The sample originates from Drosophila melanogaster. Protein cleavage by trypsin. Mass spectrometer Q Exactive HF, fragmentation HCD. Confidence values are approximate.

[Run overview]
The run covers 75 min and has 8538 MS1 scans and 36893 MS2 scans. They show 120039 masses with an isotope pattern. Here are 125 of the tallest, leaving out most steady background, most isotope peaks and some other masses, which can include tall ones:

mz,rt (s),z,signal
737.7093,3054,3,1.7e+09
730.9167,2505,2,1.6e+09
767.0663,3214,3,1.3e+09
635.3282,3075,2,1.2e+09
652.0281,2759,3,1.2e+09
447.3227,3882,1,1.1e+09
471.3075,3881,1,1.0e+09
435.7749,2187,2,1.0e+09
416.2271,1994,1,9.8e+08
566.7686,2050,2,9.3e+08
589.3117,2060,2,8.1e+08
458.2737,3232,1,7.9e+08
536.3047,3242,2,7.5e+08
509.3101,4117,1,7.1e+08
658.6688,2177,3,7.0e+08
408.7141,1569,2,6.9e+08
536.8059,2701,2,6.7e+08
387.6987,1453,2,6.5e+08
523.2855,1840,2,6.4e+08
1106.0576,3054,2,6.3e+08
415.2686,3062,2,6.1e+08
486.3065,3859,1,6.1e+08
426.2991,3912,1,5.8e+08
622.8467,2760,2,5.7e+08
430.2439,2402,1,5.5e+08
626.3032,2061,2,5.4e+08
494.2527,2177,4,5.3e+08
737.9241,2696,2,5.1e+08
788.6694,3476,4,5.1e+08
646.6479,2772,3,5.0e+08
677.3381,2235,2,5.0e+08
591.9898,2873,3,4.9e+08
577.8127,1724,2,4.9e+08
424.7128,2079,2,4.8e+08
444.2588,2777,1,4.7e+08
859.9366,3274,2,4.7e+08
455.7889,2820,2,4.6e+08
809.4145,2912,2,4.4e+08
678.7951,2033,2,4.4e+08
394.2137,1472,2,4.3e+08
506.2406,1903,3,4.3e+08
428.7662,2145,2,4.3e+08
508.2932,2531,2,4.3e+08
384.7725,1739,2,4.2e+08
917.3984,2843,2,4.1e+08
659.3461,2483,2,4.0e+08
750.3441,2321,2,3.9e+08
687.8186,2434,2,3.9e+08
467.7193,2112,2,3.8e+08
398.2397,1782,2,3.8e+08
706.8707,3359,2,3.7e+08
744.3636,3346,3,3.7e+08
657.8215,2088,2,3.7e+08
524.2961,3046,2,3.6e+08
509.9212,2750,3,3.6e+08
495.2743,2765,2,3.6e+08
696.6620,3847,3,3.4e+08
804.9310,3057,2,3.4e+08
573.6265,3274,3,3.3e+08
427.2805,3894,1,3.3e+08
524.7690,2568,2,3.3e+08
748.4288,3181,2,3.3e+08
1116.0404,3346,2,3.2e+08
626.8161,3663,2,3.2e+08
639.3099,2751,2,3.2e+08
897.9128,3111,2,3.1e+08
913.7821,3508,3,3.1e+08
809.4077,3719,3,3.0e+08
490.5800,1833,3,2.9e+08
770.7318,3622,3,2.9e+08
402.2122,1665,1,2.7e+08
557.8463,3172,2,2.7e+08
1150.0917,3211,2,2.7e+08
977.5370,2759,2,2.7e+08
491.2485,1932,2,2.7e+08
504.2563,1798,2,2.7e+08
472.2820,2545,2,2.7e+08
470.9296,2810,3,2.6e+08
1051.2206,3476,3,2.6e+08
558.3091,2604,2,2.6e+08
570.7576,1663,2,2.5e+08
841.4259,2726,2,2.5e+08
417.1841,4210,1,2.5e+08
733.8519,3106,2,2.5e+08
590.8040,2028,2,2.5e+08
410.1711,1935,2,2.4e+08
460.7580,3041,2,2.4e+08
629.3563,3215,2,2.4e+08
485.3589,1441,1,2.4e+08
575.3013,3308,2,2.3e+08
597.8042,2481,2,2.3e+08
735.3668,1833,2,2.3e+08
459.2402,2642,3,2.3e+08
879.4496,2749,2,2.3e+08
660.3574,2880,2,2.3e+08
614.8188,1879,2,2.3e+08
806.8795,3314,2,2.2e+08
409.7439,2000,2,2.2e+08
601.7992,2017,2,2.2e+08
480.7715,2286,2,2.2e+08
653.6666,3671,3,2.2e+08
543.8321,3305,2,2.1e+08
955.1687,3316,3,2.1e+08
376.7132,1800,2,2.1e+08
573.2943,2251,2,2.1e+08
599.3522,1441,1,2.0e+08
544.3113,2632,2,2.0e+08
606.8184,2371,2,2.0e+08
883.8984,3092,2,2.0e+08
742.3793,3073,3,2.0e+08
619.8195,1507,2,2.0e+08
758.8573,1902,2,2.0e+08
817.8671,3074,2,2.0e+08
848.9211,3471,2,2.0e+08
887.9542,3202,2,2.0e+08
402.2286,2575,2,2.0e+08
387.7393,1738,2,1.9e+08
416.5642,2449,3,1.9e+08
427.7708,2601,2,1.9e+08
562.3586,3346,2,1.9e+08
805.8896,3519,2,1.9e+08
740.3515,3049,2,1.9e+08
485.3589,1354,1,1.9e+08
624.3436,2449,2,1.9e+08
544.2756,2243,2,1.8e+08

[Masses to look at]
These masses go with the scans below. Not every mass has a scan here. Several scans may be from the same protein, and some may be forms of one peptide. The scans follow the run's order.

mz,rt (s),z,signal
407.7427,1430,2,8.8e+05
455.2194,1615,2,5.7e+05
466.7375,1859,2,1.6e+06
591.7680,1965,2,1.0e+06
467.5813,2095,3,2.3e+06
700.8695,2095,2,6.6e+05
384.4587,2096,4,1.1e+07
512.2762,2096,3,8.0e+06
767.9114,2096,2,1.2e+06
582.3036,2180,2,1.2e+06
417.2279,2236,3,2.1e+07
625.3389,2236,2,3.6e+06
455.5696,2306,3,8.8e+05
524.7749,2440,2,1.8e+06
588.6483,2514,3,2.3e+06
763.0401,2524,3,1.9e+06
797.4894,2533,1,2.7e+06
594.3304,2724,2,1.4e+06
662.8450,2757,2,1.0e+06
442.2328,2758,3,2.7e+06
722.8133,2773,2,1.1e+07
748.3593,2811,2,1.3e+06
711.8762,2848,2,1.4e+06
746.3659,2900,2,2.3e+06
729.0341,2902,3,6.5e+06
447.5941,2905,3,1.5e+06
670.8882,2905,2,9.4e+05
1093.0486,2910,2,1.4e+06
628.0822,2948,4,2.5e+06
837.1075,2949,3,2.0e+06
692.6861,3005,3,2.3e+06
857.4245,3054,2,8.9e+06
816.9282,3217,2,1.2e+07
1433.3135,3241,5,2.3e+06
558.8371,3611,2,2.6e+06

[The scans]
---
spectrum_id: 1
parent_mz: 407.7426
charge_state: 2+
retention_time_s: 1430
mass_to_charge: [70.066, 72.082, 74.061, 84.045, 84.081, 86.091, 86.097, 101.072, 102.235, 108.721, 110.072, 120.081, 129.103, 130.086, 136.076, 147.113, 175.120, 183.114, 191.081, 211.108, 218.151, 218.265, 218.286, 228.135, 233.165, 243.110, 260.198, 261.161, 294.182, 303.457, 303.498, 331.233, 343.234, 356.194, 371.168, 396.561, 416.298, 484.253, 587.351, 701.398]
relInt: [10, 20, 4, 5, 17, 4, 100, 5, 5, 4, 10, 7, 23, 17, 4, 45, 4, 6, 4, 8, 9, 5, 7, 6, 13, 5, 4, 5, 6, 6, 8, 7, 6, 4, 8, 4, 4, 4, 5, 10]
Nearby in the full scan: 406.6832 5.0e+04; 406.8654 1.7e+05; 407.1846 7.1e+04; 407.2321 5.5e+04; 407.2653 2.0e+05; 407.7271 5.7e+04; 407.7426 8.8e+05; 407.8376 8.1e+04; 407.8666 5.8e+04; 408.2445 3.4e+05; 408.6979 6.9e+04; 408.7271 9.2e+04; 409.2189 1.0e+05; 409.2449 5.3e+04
Interpreted peaks: 84.045 -> Q-NH3 immonium; 84.081 -> K-NH3 immonium; 86.097 -> L/I immonium; 101.072 -> Q immonium; 129.103 -> y1-H2O; 130.086 -> y1-NH3; 147.113 -> y1; 211.108 -> b2-NH3; 218.151 -> y2; 228.135 -> b2; 243.110 -> internal NQ; 294.182 -> y5^2+; 331.233 -> y3; 356.194 -> b3; 371.168 -> internal NQQ; 484.253 -> b4; 587.351 -> y5; 701.398 -> y6
Putative peptide: LNQQIAK
P(correct): 0.95
Not ruled out: INQAQLK (confidence 0.05)
More than one peptide fits the precursor and some of the fragments.
Source protein: Signal recognition particle 54 kDa protein (Srp54k, Q8T3P8)

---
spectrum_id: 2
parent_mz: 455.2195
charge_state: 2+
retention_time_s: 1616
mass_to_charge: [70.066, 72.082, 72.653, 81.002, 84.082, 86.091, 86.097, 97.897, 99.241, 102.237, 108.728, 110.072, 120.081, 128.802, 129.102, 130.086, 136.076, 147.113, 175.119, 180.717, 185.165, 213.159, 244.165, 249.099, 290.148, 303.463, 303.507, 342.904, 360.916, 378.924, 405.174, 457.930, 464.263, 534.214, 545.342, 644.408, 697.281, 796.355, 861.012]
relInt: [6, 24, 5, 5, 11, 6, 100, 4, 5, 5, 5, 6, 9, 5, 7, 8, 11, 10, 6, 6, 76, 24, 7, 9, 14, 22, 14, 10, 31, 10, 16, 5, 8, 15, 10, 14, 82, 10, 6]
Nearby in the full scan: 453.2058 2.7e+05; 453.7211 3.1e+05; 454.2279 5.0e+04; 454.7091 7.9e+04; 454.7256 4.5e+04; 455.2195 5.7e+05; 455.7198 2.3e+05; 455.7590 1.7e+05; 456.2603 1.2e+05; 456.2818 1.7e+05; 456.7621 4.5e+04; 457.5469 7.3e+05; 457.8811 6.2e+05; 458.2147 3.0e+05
Interpreted peaks: 72.082 -> V immonium; 86.097 -> L/I immonium; 136.076 -> Y immonium; 185.165 -> a2; 213.159 -> b2; 290.148 -> y2; 405.174 -> y3; 534.214 -> y4; 697.281 -> y5; 796.355 -> y6
Putative peptide: IVYEDRD
P(correct): 0.99
Source protein: m7GpppX diphosphatase (Dcps, Q9VNH5)

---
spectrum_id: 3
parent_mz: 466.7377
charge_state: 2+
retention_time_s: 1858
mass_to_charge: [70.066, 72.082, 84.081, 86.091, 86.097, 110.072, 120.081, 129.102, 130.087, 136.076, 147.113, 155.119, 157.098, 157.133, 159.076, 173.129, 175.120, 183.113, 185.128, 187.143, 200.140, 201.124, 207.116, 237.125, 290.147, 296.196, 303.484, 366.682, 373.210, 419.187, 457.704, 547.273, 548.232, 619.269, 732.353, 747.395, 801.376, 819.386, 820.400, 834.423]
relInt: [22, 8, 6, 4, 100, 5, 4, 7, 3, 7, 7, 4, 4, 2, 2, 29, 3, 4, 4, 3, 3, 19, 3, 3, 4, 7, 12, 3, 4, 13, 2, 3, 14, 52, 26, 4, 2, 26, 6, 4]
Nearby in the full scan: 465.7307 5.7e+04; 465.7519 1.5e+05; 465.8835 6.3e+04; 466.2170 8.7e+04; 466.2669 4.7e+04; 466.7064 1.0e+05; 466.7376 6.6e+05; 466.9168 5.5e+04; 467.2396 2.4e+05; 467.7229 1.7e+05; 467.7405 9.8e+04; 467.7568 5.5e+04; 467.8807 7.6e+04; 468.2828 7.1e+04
Interpreted peaks: 86.097 -> L/I immonium; 157.133 -> internal IA-CO; 173.129 -> a2; 183.113 -> b2-H2O; 185.128 -> internal IA; 201.124 -> b2; 290.147 -> y2; 296.196 -> b3-H2O; 366.682 -> y6^2+; 419.187 -> y3; 548.232 -> y4; 619.269 -> y5; 732.353 -> y6; 801.376 -> y7-H2O; 819.386 -> y7
Putative peptide: LSIAEERD
P(correct): 0.99
Source protein: Small ribosomal subunit protein eS4 (RpS4, P41042)

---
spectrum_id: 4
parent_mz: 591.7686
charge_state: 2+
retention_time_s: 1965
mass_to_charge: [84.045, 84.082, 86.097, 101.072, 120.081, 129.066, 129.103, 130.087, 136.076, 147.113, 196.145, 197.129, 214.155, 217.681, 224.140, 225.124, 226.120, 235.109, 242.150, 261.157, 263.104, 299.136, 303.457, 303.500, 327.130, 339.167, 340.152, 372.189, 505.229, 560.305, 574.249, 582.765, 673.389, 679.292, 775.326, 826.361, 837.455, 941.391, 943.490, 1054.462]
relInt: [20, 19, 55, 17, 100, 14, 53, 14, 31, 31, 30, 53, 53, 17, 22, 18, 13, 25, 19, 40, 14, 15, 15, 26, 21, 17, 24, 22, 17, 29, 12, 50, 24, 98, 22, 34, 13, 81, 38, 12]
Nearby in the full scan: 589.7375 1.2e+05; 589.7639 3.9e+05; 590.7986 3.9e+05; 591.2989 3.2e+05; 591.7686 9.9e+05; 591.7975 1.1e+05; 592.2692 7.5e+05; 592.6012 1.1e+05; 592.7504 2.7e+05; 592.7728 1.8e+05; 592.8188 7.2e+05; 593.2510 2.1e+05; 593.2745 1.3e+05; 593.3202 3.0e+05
Interpreted peaks: 84.045 -> E-H2O immonium; 84.082 -> K-NH3 immonium; 86.097 -> L/I immonium; 101.072 -> a1; 120.081 -> F immonium; 129.103 -> y1-H2O; 130.087 -> y1-NH3; 147.113 -> y1; 214.155 -> a2; 224.140 -> b2-H2O; 225.124 -> b2-NH3; 235.109 -> internal FS; 242.150 -> b2; 261.157 -> y2; 263.104 -> internal DF; 339.167 -> b3-H2O; 340.152 -> y6^2+; 372.189 -> y3-H2O; 505.229 -> y4; 574.249 -> b5-NH3; 582.765 -> parent-H2O^2+; 679.292 -> y6; 775.326 -> b7-H2O; 826.361 -> y7; 941.391 -> y8; 1054.462 -> y9
Putative peptide: QLDFSSDENK
P(correct): 0.99
Source protein: RE25723p (Dmel\CG8173, Q9VX24)

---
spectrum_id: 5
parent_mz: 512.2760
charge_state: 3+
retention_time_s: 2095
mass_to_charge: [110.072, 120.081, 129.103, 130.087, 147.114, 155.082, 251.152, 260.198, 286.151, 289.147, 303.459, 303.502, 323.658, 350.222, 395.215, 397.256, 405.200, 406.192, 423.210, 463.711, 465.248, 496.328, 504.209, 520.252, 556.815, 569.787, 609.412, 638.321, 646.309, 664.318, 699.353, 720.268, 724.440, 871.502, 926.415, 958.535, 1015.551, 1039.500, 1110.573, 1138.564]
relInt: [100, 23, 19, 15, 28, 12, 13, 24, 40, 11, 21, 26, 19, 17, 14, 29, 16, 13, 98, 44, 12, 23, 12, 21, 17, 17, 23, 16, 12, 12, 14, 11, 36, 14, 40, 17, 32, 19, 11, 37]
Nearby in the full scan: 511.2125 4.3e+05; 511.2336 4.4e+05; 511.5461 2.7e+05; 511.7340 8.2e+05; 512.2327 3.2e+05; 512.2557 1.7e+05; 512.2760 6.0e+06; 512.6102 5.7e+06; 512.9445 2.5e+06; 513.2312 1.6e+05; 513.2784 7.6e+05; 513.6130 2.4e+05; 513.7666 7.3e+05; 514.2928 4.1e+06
Interpreted peaks: 110.072 -> H immonium; 120.081 -> F immonium; 129.103 -> y1-H2O; 130.087 -> y1-NH3; 147.114 -> y1; 155.082 -> internal PG; 251.152 -> internal HI; 260.198 -> y2; 286.151 -> b2; 289.147 -> b5^2+; 323.658 -> b6-H2O^2+; 350.222 -> internal IVH; 395.215 -> a3; 397.256 -> y3; 405.200 -> b3-H2O; 406.192 -> b7^2+; 423.210 -> b3; 463.711 -> b8^2+; 465.248 -> internal DIVH; 496.328 -> y4; 504.209 -> internal PGSFD; 520.252 -> b9^2+; 556.815 -> y10^2+; 569.787 -> b10^2+; 609.412 -> y5; 638.321 -> b11^2+; 646.309 -> b6-H2O; 664.318 -> b6; 724.440 -> y6; 871.502 -> y7; 926.415 -> b8; 958.535 -> y8; 1015.551 -> y9; 1039.500 -> b9; 1110.573 -> a10; 1138.564 -> b10
Putative peptide: ERHPGSFDIVHIK
P(correct): 0.99
Source protein: Small ribosomal subunit protein eS4 (RpS4, P41042)

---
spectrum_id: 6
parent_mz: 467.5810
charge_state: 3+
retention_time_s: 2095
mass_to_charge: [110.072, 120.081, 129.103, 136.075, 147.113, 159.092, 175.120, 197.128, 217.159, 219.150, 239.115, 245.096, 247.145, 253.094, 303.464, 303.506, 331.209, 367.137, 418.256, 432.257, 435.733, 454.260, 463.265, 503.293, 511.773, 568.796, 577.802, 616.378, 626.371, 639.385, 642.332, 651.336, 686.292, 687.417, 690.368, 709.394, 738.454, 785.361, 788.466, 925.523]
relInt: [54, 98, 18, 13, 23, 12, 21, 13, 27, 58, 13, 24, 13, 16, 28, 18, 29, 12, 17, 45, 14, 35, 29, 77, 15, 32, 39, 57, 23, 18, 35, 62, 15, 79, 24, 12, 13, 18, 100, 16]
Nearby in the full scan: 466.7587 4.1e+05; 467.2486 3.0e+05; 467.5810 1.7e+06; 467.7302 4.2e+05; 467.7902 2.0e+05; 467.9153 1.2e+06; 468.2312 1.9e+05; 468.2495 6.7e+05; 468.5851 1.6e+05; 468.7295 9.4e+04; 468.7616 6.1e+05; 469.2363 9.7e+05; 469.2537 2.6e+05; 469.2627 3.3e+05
Interpreted peaks: 110.072 -> H immonium; 120.081 -> F immonium; 175.120 -> y1; 219.150 -> a2; 239.115 -> internal HT; 247.145 -> b2; 253.094 -> internal DH; 331.209 -> y3; 367.137 -> internal NDH; 432.257 -> y4; 454.260 -> y9-H2O^2+; 463.265 -> y9^2+; 503.293 -> y5; 511.773 -> y10-H2O^2+; 568.796 -> y11-H2O^2+; 577.802 -> y11^2+; 616.378 -> y6; 642.332 -> y12-H2O^2+; 651.336 -> y12^2+; 687.417 -> y7; 785.361 -> b7; 788.466 -> y8; 925.523 -> y9
Putative peptide: VFNDHTALATGVR
P(correct): 0.99
Source protein: Pre-mRNA-processing factor 19 (Prp19, Q7KLW9)

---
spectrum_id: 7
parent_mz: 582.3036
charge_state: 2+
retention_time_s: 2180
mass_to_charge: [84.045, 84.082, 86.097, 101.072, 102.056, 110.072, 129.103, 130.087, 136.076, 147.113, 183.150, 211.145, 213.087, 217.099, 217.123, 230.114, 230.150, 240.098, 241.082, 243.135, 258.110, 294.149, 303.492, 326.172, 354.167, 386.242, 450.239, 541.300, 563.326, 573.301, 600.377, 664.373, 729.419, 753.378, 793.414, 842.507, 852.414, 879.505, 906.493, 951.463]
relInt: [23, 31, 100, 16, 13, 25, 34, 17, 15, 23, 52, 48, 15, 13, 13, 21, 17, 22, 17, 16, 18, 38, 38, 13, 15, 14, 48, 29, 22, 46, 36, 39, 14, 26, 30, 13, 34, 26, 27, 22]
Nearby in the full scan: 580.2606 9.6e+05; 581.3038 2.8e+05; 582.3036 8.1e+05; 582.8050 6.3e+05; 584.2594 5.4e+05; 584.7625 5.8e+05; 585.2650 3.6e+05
Interpreted peaks: 84.045 -> E-H2O immonium; 84.082 -> K-NH3 immonium; 86.097 -> L/I immonium; 101.072 -> a1; 102.056 -> E immonium; 129.103 -> y1-H2O; 130.087 -> y1-NH3; 147.113 -> y1; 230.114 -> a2; 230.150 -> y2-CH4SO; 240.098 -> b2-H2O; 241.082 -> b2-NH3; 243.135 -> internal EL; 258.110 -> b2; 294.149 -> y2; 354.167 -> b3-NH3; 386.242 -> y4-CH4SO; 450.239 -> y4; 563.326 -> y5; 573.301 -> parent-H2O^2+; 600.377 -> y6-CH4SO; 664.373 -> y6; 729.419 -> y7-CH4SO; 753.378 -> b7-H2O; 793.414 -> y7; 906.493 -> y8
Putative peptide: QELETLGVM[+15.9949]K
P(correct): 0.99
Source protein: LD07294p (Tap42, Q9VJZ5)

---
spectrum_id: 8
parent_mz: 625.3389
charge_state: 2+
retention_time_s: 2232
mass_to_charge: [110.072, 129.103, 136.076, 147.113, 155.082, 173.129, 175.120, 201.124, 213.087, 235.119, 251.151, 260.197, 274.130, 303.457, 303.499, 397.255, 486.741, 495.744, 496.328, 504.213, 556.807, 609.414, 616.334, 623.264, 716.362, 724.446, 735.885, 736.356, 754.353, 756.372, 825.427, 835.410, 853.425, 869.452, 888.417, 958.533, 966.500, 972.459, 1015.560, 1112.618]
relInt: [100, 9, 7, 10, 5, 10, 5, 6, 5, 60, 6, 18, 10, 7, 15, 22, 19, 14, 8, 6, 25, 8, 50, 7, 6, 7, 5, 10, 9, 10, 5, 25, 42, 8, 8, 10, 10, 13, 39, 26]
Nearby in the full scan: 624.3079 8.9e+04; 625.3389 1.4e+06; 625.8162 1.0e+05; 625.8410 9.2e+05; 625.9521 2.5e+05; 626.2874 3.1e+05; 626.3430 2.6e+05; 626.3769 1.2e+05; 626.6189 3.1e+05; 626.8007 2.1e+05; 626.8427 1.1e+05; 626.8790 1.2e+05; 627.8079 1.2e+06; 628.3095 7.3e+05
Compared with scan 5, this peptide measures about 285.14 Da lighter. Recurring here: scan 5's y2, y3, y4, y5, y6, y8, y9 and y10^2+. Shifted by that mass, divided by the ion's charge: scan 5's b9 to 754.353 (b7 here), b10 to 853.425 (b8 here), b11^2+ to 495.744 (b9^2+ here).
Interpreted peaks: 110.072 -> H immonium; 129.103 -> y1-H2O; 147.113 -> y1; 155.082 -> internal PG; 235.119 -> b2; 251.151 -> internal HI; 260.197 -> y2; 274.130 -> b3-H2O; 397.255 -> y3; 486.741 -> b9-H2O^2+; 495.744 -> b9^2+; 496.328 -> y4; 504.213 -> internal PGSFD; 556.807 -> y10^2+; 609.414 -> y5; 616.334 -> parent-H2O^2+; 623.264 -> b6-H2O; 724.446 -> y6; 736.356 -> b7-H2O; 754.353 -> b7; 825.427 -> a8; 835.410 -> b8-H2O; 853.425 -> b8; 958.533 -> y8; 972.459 -> b9-H2O; 1015.560 -> y9; 1112.618 -> y10
Putative peptide: HPGSFDIVHIK
P(correct): 0.99
Source protein: Small ribosomal subunit protein eS4 (RpS4, P41042)

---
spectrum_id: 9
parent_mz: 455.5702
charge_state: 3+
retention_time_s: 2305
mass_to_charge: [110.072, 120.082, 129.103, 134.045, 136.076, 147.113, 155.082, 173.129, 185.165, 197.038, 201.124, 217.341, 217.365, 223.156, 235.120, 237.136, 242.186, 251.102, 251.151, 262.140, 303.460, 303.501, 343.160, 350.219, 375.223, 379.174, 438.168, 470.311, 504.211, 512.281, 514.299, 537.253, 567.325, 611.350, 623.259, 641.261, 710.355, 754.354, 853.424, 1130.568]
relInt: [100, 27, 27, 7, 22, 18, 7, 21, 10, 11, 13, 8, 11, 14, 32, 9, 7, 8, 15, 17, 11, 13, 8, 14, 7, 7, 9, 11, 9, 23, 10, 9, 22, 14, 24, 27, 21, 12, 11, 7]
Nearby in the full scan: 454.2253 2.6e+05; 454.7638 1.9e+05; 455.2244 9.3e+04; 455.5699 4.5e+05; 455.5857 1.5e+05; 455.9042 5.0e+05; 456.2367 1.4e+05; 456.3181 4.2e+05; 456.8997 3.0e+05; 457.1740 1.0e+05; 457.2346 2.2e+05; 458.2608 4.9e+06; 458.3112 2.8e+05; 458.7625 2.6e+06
Compared with scan 8, the neutral mass is about 115.03 Da heavier. Recurring here: scan 8's b2, b7 and b8. Moved by the same mass: that scan's y1 to 262.140 (y2 here), y2 to 375.223 (y3 here), y3 to 512.281 (y4 here), y4 to 611.350 (y5 here), y9 to 1130.568 (y10 here).
Interpreted peaks: 110.072 -> H immonium; 120.082 -> F immonium; 134.045 -> y1; 155.082 -> internal PG; 223.156 -> internal HI-CO; 235.120 -> b2; 237.136 -> internal VH; 242.186 -> internal IK; 251.151 -> internal HI; 262.140 -> y2; 350.219 -> internal IVH; 375.223 -> y3; 379.174 -> b4; 504.211 -> internal PGSFD; 512.281 -> y4; 611.350 -> y5; 623.259 -> b6-H2O; 641.261 -> b6; 754.354 -> b7; 853.424 -> b8; 1130.568 -> y10
Putative peptide: HPGSFDIVHIKD
P(correct): 0.99
Source protein: Small ribosomal subunit protein eS4 (RpS4, P41042)

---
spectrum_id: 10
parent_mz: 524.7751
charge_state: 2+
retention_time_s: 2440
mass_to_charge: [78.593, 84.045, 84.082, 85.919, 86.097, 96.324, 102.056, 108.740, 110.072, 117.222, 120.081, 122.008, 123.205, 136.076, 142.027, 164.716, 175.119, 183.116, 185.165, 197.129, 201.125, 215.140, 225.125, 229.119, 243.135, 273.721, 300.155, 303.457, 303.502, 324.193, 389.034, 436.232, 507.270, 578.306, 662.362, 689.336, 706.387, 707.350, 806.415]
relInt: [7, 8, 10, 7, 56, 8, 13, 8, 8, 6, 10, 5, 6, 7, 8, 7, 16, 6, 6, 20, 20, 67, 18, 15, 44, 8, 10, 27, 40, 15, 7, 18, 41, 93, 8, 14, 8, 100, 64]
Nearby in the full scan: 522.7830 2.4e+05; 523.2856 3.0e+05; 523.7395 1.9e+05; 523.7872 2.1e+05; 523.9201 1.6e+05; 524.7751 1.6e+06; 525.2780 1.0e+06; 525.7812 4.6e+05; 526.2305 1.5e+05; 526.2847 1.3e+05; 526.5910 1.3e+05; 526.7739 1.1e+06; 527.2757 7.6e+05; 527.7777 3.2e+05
Interpreted peaks: 84.045 -> E-H2O immonium; 86.097 -> L/I immonium; 102.056 -> a1; 120.081 -> F immonium; 175.119 -> y1; 201.125 -> internal VE-CO; 215.140 -> a2; 225.125 -> b2-H2O; 229.119 -> internal VE; 243.135 -> b2; 300.155 -> internal VEA; 324.193 -> b3-H2O; 436.232 -> y3; 507.270 -> y4; 578.306 -> y5; 689.336 -> y6-H2O; 707.350 -> y6; 806.415 -> y7
Putative peptide: ELVEAAFNR
P(correct): 0.99
Source protein: LD07294p (Tap42, Q9VJZ5)

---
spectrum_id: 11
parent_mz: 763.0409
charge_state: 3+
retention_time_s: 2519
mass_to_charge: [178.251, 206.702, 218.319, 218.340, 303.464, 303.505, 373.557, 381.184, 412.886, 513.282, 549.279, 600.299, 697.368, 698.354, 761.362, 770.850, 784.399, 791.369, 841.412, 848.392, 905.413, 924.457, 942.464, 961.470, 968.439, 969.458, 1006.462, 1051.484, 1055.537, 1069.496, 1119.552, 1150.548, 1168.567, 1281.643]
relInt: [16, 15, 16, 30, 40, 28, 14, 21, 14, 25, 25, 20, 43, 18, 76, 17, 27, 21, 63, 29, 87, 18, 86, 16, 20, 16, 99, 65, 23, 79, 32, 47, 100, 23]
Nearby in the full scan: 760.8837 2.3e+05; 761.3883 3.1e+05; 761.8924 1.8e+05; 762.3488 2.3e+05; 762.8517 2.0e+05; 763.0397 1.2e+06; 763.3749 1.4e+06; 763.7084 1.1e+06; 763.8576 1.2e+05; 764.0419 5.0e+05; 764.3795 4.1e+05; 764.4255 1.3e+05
Interpreted peaks: 381.184 -> y6^2+; 513.282 -> b4; 549.279 -> y4; 761.362 -> y6; 784.399 -> y7-CH4SO; 841.412 -> y8-CH4SO; 848.392 -> y7; 905.413 -> y8; 942.464 -> y9-CH4SO; 968.439 -> b8; 1006.462 -> y9; 1051.484 -> b9-H2O; 1069.496 -> b9; 1119.552 -> y10; 1150.548 -> b10-H2O; 1168.567 -> b10; 1281.643 -> b11
Putative peptide: VIYHPNEDTVITGSPDM[+15.9949]NIR
P(correct): 0.90
Source protein: Pre-mRNA-processing factor 19 (Prp19, Q7KLW9)

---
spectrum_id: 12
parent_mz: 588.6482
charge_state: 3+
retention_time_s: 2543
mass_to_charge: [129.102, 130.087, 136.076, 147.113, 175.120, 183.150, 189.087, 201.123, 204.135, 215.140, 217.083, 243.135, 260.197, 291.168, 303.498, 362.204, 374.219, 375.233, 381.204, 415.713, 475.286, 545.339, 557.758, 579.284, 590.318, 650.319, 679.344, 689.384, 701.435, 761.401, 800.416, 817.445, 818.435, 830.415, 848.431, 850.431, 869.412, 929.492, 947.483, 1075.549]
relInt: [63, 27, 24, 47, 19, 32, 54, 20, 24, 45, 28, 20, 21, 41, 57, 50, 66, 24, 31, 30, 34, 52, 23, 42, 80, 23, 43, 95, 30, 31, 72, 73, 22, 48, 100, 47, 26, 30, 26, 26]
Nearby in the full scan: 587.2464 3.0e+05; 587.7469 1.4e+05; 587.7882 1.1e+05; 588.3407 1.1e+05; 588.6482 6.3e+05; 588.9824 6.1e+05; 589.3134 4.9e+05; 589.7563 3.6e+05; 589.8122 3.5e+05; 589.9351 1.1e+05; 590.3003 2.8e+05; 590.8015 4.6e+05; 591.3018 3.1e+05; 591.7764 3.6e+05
Interpreted peaks: 129.102 -> y1-H2O; 130.087 -> y1-NH3; 147.113 -> y1; 183.150 -> a2; 204.135 -> y2; 291.168 -> y3; 362.204 -> y4; 381.204 -> b7^2+; 415.713 -> b8-H2O^2+; 475.286 -> y5; 590.318 -> y6; 689.384 -> y7; 761.401 -> b7; 800.416 -> y8-NH3; 817.445 -> y8; 830.415 -> b8-H2O; 848.431 -> b8; 929.492 -> b9-H2O; 947.483 -> b9; 1075.549 -> b10
Putative peptide: PLIHANDSVQVDIASGK
P(correct): 0.99
Source protein: Small ribosomal subunit protein eS4 (RpS4, P41042)

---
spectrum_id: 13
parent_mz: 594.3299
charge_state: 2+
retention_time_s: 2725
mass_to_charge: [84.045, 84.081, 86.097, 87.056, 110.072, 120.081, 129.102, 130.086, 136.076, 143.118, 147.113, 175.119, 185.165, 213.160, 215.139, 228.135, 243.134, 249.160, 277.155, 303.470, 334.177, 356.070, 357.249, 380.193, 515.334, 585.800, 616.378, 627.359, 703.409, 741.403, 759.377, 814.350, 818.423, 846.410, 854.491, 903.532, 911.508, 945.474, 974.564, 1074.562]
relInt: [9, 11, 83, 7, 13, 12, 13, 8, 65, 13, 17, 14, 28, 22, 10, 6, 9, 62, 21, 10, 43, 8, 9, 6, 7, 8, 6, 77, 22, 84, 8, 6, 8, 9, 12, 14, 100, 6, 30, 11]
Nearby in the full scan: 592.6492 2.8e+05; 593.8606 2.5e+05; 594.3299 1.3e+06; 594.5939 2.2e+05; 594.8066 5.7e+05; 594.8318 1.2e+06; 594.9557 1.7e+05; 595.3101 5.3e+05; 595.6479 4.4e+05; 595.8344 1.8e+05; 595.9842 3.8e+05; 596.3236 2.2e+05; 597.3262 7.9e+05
Interpreted peaks: 84.045 -> Q-NH3 immonium; 86.097 -> L/I immonium; 87.056 -> N immonium; 136.076 -> Y immonium; 175.119 -> y1; 228.135 -> internal IN; 249.160 -> a2; 277.155 -> b2; 334.177 -> b3; 627.359 -> y5; 741.403 -> y6; 854.491 -> y7; 911.508 -> y8; 1074.562 -> y9
Putative peptide: LYGINPNQLR
P(correct): 0.99
Source protein: m7GpppX diphosphatase (Dcps, Q9VNH5)
Likely interfering peptide: VLASLSTGVIAR (2+, m/z 593.86): 213.160 -> b2; 515.334 -> y5; 616.378 -> y6; 703.409 -> y7; 903.532 -> y9; 974.564 -> y10

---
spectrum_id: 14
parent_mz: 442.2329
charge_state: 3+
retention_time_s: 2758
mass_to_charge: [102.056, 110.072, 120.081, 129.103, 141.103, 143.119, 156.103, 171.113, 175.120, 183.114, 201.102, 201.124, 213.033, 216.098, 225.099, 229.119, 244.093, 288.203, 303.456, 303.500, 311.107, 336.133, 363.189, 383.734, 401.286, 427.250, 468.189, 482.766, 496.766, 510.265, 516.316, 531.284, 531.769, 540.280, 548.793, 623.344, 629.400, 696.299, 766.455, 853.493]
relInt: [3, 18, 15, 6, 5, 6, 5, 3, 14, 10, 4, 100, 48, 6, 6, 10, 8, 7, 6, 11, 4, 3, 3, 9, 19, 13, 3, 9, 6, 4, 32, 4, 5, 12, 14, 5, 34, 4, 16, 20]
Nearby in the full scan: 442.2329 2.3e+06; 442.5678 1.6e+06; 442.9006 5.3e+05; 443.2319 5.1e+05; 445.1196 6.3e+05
Interpreted peaks: 102.056 -> E immonium; 110.072 -> H immonium; 175.120 -> y1; 201.124 -> a2; 216.098 -> internal NE-CO; 225.099 -> internal SH; 229.119 -> b2; 244.093 -> internal NE; 288.203 -> y2; 383.734 -> y6^2+; 401.286 -> y3; 427.250 -> y7^2+; 468.189 -> internal NESH; 482.766 -> y8-H2O^2+; 516.316 -> y4; 540.280 -> y9-NH3^2+; 548.793 -> y9^2+; 629.400 -> y5; 696.299 -> b6; 766.455 -> y6; 853.493 -> y7
Putative peptide: DLNESHLDLLR
P(correct): 0.99
Source protein: m7GpppX diphosphatase (Dcps, Q9VNH5)

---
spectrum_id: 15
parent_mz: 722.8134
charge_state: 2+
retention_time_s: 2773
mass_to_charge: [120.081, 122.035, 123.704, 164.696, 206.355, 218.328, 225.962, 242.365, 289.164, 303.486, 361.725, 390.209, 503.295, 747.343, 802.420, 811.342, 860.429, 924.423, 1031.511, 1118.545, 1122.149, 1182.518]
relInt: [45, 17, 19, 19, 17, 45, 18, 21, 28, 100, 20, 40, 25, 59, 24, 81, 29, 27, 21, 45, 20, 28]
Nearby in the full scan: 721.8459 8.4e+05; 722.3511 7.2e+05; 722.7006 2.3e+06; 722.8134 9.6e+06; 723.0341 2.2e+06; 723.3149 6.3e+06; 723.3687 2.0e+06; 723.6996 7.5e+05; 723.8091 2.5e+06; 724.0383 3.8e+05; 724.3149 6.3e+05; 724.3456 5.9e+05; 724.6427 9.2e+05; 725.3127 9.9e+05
Interpreted peaks: 120.081 -> F immonium; 289.164 -> y3; 390.209 -> y4; 503.295 -> y5; 747.343 -> y7-CH4SO; 811.342 -> y7; 860.429 -> y8-CH4SO; 924.423 -> y8; 1182.518 -> y11
Putative peptide: FDSGNLC[+58.0055]M[+15.9949]ITGGR
P(correct): 0.90
Source protein: Small ribosomal subunit protein eS4 (RpS4, P41042)

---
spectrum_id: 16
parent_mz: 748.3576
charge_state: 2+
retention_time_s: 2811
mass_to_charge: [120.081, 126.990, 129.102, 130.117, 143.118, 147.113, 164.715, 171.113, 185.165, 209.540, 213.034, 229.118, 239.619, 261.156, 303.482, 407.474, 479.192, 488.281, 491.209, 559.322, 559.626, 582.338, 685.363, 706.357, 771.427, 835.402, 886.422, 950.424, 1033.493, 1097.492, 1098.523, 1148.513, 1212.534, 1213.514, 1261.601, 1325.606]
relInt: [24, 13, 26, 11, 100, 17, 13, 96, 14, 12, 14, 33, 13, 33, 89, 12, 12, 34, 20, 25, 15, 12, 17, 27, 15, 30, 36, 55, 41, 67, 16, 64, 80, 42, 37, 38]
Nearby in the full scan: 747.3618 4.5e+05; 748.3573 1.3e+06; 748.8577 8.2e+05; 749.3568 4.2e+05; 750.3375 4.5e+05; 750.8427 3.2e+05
Interpreted peaks: 120.081 -> F immonium; 129.102 -> y1-H2O; 143.118 -> a2; 147.113 -> y1; 171.113 -> b2; 229.118 -> internal ID; 261.156 -> y2; 488.281 -> y5; 559.322 -> y6; 706.357 -> y7; 835.402 -> y8; 886.422 -> y9-CH4SO; 950.424 -> y9; 1033.493 -> y10-CH4SO; 1097.492 -> y10; 1261.601 -> y12-CH4SO; 1325.606 -> y12
Putative peptide: AVIDFDEM[+15.9949]AGGLNK
P(correct): 0.99
Source protein: Signal recognition particle 54 kDa protein (Srp54k, Q8T3P8)

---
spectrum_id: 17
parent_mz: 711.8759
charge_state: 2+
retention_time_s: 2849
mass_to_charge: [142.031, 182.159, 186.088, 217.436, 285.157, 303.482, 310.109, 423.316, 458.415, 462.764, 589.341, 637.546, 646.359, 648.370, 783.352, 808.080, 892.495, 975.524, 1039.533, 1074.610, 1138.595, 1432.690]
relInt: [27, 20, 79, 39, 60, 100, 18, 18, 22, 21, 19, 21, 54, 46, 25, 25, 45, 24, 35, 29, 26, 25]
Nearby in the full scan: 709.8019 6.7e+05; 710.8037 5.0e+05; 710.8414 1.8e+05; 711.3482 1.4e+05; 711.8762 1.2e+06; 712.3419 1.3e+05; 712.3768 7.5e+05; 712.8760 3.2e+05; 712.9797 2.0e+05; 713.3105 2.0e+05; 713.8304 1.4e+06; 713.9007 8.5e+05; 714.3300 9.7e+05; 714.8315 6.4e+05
Interpreted peaks: 186.088 -> b2; 285.157 -> b3; 589.341 -> y6; 646.359 -> y7; 892.495 -> y9; 1039.533 -> y10; 1138.595 -> y11
Putative peptide: ANVVM[+15.9949]FVGLQGSGK
P(correct): 0.90
Source protein: Signal recognition particle 54 kDa protein (Srp54k, Q8T3P8)

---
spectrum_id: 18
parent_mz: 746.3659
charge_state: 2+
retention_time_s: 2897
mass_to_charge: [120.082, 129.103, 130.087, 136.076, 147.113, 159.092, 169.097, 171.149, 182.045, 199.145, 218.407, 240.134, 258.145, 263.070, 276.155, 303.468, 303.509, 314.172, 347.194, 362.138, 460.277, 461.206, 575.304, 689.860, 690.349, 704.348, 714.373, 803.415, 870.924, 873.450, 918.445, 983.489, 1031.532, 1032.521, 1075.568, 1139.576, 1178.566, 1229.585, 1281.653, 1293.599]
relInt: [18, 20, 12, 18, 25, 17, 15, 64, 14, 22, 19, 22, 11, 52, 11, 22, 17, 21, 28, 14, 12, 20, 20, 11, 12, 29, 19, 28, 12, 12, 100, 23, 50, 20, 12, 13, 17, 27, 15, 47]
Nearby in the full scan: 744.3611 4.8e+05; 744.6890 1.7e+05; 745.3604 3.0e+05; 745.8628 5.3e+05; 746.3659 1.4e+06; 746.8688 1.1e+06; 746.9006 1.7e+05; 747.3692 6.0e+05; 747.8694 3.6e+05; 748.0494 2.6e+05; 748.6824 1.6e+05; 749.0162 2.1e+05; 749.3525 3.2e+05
Interpreted peaks: 129.103 -> y1-H2O; 130.087 -> y1-NH3; 147.113 -> y1; 171.149 -> a2; 199.145 -> b2; 258.145 -> y2-H2O; 263.070 -> internal DM[+15.9949]; 276.155 -> y2; 314.172 -> b3; 347.194 -> y3; 362.138 -> internal VDM[+15.9949]; 460.277 -> y4; 461.206 -> b4; 575.304 -> y5; 704.348 -> y6; 714.373 -> parent-CH4SO^2+; 803.415 -> y7; 918.445 -> y8; 1031.532 -> y9; 1178.566 -> y10; 1229.585 -> y11-CH4SO; 1293.599 -> y11
Putative peptide: VVDM[+15.9949]IDVEDIAEK
P(correct): 0.99
Source protein: CDGSH iron-sulfur domain protein (Cisd, Q9VAM6)

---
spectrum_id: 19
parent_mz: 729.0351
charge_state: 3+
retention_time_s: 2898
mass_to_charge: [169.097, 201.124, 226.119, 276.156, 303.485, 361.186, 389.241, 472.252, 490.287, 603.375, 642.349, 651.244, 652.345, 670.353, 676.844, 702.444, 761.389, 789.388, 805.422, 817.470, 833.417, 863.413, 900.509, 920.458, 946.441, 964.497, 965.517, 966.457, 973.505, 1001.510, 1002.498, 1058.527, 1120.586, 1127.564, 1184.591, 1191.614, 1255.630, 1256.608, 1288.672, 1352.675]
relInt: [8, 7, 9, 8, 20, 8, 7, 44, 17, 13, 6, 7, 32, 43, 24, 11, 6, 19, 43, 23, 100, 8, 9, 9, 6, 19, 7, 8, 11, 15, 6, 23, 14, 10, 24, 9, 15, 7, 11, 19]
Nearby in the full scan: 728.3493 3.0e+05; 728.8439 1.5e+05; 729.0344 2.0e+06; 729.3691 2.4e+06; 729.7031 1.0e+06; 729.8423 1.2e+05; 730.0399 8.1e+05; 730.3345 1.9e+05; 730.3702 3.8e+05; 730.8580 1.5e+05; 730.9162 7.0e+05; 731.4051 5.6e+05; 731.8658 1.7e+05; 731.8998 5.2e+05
Interpreted peaks: 169.097 -> internal PA; 226.119 -> internal PAG; 276.156 -> y2; 389.241 -> y3; 472.252 -> b4; 490.287 -> y4; 603.375 -> y5; 651.244 -> internal PAGYM[+15.9949]D; 652.345 -> b6-H2O; 670.353 -> b6; 676.844 -> y12^2+; 702.444 -> y6; 805.422 -> a7; 817.470 -> y7; 833.417 -> b7; 900.509 -> y8-CH4SO; 964.497 -> y8; 973.505 -> a9; 1001.510 -> b9; 1058.527 -> b10; 1120.586 -> y10-CH4SO; 1127.564 -> y9; 1184.591 -> y10; 1255.630 -> y11; 1288.672 -> y12-CH4SO; 1352.675 -> y12
Putative peptide: VRTDPTYPAGYM[+15.9949]DVITLEK
P(correct): 0.99
Source protein: Small ribosomal subunit protein eS4 (RpS4, P41042)

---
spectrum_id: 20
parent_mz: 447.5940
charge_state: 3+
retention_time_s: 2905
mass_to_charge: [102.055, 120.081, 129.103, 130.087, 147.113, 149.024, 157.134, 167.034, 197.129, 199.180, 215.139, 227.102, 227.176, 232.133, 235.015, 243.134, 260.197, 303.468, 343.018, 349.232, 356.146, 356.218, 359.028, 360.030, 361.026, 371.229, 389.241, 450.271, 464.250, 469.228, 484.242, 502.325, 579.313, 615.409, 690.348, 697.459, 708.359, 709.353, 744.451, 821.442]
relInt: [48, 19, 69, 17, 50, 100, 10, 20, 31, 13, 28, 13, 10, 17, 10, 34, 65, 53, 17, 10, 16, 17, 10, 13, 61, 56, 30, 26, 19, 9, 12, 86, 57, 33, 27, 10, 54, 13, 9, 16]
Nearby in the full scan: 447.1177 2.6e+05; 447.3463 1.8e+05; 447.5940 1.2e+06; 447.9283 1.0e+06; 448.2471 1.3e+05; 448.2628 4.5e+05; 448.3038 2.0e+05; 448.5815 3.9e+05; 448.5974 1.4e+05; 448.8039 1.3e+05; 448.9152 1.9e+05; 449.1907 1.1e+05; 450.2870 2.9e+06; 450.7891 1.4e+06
Interpreted peaks: 102.055 -> a1; 129.103 -> y1-H2O; 130.087 -> y1-NH3; 147.113 -> y1; 199.180 -> internal LI-CO; 215.139 -> a2; 227.102 -> internal PE; 227.176 -> internal LI; 243.134 -> b2; 260.197 -> y2; 356.146 -> internal PEE; 356.218 -> internal ELI; 371.229 -> b3; 389.241 -> y3; 450.271 -> b4-H2O; 469.228 -> internal PEEL; 484.242 -> internal KPEE; 502.325 -> y4; 579.313 -> b5-H2O; 615.409 -> y5; 708.359 -> b6-H2O; 744.451 -> y6; 821.442 -> b7-H2O
Putative peptide: ELKPEELIEIK
P(correct): 0.99
Source protein: Pre-mRNA-processing factor 19 (Prp19, Q7KLW9)

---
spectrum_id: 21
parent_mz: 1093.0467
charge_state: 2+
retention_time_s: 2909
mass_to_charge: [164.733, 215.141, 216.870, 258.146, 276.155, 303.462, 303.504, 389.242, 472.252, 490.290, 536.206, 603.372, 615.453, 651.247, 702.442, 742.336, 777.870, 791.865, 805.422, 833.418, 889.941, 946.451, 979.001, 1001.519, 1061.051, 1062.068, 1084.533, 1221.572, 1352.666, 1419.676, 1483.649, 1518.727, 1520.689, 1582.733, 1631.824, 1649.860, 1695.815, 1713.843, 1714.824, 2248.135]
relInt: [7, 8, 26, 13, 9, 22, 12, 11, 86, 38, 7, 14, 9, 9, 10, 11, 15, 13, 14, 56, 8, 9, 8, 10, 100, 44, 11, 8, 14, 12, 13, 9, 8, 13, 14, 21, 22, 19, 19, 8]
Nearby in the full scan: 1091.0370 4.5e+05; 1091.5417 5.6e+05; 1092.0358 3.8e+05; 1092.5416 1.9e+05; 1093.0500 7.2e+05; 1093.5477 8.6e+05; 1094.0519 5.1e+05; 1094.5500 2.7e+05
The same neutral mass as scan 19, at another charge and at about the same time. Shared peaks include that scan's b7, b9, y2, y3, y4, y5, y6 and y12.
Interpreted peaks: 215.141 -> internal IT; 258.146 -> y2-H2O; 276.155 -> y2; 389.242 -> y3; 472.252 -> b4; 490.290 -> y4; 603.372 -> y5; 651.247 -> internal PAGYM[+15.9949]D; 702.442 -> y6; 742.336 -> b13^2+; 791.865 -> b14^2+; 805.422 -> a7; 833.418 -> b7; 889.941 -> b16-H2O^2+; 946.451 -> b17-H2O^2+; 1001.519 -> b9; 1061.051 -> parent-CH4SO^2+; 1084.533 -> parent-NH3^2+; 1221.572 -> b11; 1352.666 -> y12; 1483.649 -> b13; 1518.727 -> b14-CH4SO; 1582.733 -> b14; 1695.815 -> b15; 1713.843 -> y15
Putative peptide: VRTDPTYPAGYM[+15.9949]DVITLEK
P(correct): 0.99
Source protein: Small ribosomal subunit protein eS4 (RpS4, P41042)

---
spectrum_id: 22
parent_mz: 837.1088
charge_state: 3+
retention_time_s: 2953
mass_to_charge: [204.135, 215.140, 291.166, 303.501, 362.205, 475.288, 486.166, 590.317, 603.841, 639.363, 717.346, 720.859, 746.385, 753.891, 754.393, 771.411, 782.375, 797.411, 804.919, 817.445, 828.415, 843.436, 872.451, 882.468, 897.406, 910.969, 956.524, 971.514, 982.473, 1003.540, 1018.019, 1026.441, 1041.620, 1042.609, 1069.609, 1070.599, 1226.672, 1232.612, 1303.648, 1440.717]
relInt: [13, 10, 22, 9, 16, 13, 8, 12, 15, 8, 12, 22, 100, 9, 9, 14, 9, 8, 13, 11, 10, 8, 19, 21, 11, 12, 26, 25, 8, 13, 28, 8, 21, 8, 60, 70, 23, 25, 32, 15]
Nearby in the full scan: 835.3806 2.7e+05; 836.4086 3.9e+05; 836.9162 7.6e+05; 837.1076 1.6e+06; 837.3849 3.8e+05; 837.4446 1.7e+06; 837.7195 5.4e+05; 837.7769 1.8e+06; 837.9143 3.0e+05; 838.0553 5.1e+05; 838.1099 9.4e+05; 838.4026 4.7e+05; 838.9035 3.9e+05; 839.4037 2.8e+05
Against scan 12, this peptide measures about 745.38 Da heavier. Recurring here: scan 12's y2, y3, y4, y5, y6 and y8. Moved by the same mass, divided by the ion's charge: that scan's b7^2+ to 753.891 (b13^2+ here).
Interpreted peaks: 204.135 -> y2; 215.140 -> b2; 291.166 -> y3; 362.205 -> y4; 475.288 -> y5; 590.317 -> y6; 603.841 -> b10^2+; 639.363 -> b11^2+; 720.859 -> y14^2+; 746.385 -> b6; 753.891 -> b13^2+; 754.393 -> b13^2+ M+1; 797.411 -> b14^2+; 817.445 -> y8; 843.436 -> b7; 882.468 -> y17^2+; 910.969 -> b16^2+; 956.524 -> b8; 1003.540 -> y10; 1018.019 -> b18^2+; 1069.609 -> b9; 1232.612 -> y12; 1303.648 -> y13; 1440.717 -> y14
Putative peptide: TIRYPDPLIHANDSVQVDIASGK
P(correct): 0.99
Source protein: Small ribosomal subunit protein eS4 (RpS4, P41042)

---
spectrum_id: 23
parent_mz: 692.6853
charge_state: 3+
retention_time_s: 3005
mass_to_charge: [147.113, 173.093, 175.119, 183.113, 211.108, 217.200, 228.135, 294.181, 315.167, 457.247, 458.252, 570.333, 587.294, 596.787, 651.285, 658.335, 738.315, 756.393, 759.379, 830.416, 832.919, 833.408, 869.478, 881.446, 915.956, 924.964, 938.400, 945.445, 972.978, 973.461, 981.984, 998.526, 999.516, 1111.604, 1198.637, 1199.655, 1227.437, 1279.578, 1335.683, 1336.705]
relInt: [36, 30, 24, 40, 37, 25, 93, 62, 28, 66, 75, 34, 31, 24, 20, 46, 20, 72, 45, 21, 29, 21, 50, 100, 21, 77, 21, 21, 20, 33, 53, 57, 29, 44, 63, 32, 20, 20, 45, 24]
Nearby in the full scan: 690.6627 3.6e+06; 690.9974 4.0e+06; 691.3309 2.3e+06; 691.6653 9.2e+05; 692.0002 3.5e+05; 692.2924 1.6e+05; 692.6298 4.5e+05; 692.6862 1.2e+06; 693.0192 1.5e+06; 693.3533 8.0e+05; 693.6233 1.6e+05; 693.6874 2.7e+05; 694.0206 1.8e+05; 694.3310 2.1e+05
Interpreted peaks: 147.113 -> y1; 211.108 -> b2-NH3; 228.135 -> b2; 294.181 -> y2; 315.167 -> b3; 457.247 -> y3; 570.333 -> y4; 651.285 -> internal PNNTHS; 756.393 -> y6; 832.919 -> y14^2+; 869.478 -> y7; 881.446 -> y15^2+; 915.956 -> y16-H2O^2+; 924.964 -> y16^2+; 972.978 -> y17-H2O^2+; 973.461 -> y17-NH3^2+; 981.984 -> y17^2+; 998.526 -> y8; 1111.604 -> y9; 1198.637 -> y10
Putative peptide: INSPNNTHSIELGEIYFK
P(correct): 0.99
Source protein: LD07294p (Tap42, Q9VJZ5)

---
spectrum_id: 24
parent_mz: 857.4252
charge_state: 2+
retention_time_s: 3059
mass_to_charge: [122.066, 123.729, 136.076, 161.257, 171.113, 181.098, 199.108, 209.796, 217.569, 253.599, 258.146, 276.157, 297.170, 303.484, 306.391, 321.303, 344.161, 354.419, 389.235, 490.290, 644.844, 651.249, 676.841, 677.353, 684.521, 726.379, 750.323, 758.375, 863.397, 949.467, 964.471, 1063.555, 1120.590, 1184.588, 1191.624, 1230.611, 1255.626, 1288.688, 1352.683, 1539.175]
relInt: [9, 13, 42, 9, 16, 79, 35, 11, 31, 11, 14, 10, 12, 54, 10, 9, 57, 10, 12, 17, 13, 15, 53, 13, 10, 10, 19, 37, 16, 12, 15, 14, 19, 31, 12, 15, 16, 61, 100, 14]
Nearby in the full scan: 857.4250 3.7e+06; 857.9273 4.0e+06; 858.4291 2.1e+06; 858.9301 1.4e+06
Compared with scan 21, the neutral mass is about 471.24 Da lighter. Recurring here: that scan's y2, y3, y4 and y12.
Interpreted peaks: 136.076 -> Y immonium; 171.113 -> a2; 181.098 -> b2-H2O; 199.108 -> b2; 258.146 -> y2-H2O; 276.157 -> y2; 344.161 -> b3-H2O; 389.235 -> y3; 490.290 -> y4; 644.844 -> y12-CH4SO^2+; 651.249 -> internal PAGYM[+15.9949]D; 676.841 -> y12^2+; 726.379 -> y13-CH4SO^2+; 758.375 -> y13^2+; 1120.590 -> y10-CH4SO; 1184.588 -> y10; 1191.624 -> y11-CH4SO; 1255.626 -> y11; 1288.688 -> y12-CH4SO; 1352.683 -> y12
Putative peptide: PTYPAGYM[+15.9949]DVITLEK
P(correct): 0.99
Source protein: Small ribosomal subunit protein eS4 (RpS4, P41042)

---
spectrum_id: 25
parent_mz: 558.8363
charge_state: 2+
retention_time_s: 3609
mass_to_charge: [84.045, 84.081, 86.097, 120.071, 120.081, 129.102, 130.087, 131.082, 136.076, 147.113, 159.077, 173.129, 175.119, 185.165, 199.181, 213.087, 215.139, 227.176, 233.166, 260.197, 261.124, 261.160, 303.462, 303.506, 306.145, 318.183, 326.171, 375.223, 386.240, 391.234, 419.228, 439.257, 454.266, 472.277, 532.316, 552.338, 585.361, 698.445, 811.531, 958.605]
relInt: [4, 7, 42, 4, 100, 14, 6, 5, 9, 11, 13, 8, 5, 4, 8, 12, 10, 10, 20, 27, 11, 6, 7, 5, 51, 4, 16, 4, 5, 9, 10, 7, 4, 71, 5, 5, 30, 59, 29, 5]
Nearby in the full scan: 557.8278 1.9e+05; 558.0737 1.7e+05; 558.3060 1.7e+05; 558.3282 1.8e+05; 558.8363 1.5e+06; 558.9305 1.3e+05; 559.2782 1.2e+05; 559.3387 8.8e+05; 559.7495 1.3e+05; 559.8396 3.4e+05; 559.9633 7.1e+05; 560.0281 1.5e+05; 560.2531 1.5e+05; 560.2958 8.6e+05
Interpreted peaks: 84.081 -> K-NH3 immonium; 86.097 -> L/I immonium; 120.081 -> F immonium; 129.102 -> y1-H2O; 130.087 -> y1-NH3; 131.082 -> a2; 147.113 -> y1; 159.077 -> b2; 199.181 -> internal IL-CO; 213.087 -> internal PD; 227.176 -> internal IL; 233.166 -> internal FI-CO; 260.197 -> y2; 261.160 -> internal FI; 306.145 -> b3; 318.183 -> internal GFI; 326.171 -> internal LPD; 375.223 -> y3; 391.234 -> a4; 419.228 -> b4; 439.257 -> internal LLPD; 454.266 -> y4-H2O; 472.277 -> y4; 532.316 -> b5; 585.361 -> y5; 698.445 -> y6; 811.531 -> y7; 958.605 -> y8
Putative peptide: TGFILLPDLK
P(correct): 0.99
Source protein: m7GpppX diphosphatase (Dcps, Q9VNH5)

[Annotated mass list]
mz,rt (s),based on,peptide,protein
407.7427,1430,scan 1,LNQQIAK,Srp54k
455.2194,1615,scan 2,IVYEDRD,Dcps
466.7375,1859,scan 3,LSIAEERD,RpS4
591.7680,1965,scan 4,QLDFSSDENK,RE25723p (Q9VX24)
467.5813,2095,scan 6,VFNDHTALATGVR,Prp19
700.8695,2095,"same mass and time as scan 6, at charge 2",VFNDHTALATGVR,Prp19
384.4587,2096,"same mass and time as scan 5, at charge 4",ERHPGSFDIVHIK,RpS4
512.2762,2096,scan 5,ERHPGSFDIVHIK,RpS4
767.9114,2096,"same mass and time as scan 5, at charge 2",ERHPGSFDIVHIK,RpS4
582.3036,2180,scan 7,QELETLGVM[+15.9949]K,Tap42
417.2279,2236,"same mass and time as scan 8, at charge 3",HPGSFDIVHIK,RpS4
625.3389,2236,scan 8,HPGSFDIVHIK,RpS4
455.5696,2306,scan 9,HPGSFDIVHIKD,RpS4
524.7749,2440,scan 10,ELVEAAFNR,Tap42
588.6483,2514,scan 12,PLIHANDSVQVDIASGK,RpS4
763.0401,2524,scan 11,VIYHPNEDTVITGSPDM[+15.9949]NIR,Prp19
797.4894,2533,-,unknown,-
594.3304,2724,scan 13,LYGINPNQLR,Dcps
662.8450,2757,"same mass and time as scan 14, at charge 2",DLNESHLDLLR,Dcps
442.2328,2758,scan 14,DLNESHLDLLR,Dcps
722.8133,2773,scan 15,FDSGNLC[+58.0055]M[+15.9949]ITGGR,RpS4
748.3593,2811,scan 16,AVIDFDEM[+15.9949]AGGLNK,Srp54k
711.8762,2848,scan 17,ANVVM[+15.9949]FVGLQGSGK,Srp54k
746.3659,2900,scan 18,VVDM[+15.9949]IDVEDIAEK,Cisd
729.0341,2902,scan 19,VRTDPTYPAGYM[+15.9949]DVITLEK,RpS4
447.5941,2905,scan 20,ELKPEELIEIK,Prp19
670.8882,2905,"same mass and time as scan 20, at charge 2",ELKPEELIEIK,Prp19
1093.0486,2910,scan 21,VRTDPTYPAGYM[+15.9949]DVITLEK,RpS4
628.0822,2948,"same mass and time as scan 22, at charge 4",TIRYPDPLIHANDSVQVDIASGK,RpS4
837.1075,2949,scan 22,TIRYPDPLIHANDSVQVDIASGK,RpS4
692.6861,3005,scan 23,INSPNNTHSIELGEIYFK,Tap42
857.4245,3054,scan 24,PTYPAGYM[+15.9949]DVITLEK,RpS4
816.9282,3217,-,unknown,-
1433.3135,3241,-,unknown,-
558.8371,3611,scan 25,TGFILLPDLK,Dcps

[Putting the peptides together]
- Scans 1, 16 and 17: 3 peptides of Signal recognition particle 54 kDa protein (Srp54k, Q8T3P8). These scans cover residues 58-71, 101-114 and 458-464 of its 569 residues.
- Scans 2, 13, 14 and 25: 4 peptides of m7GpppX diphosphatase (Dcps, Q9VNH5). These scans cover residues 169-175, 178-187, 212-222 and 235-244 of its 374 residues.
- Scans 3, 5, 8, 9, 12, 15, 19, 21, 22 and 24: 9 peptides of Small ribosomal subunit protein eS4 (RpS4, P41042). These scans cover residues 76-94, 146-168, 175-187, 199-212 and 246-253 of its 261 residues.
- Scans 6, 11 and 20: 3 peptides of Pre-mRNA-processing factor 19 (Prp19, Q7KLW9). These scans cover residues 46-56, 271-290 and 470-482 of its 505 residues.
- Scans 7, 10 and 23: 3 peptides of LD07294p (Tap42, Q9VJZ5). These scans cover residues 94-111, 144-152 and 203-212 of its 380 residues.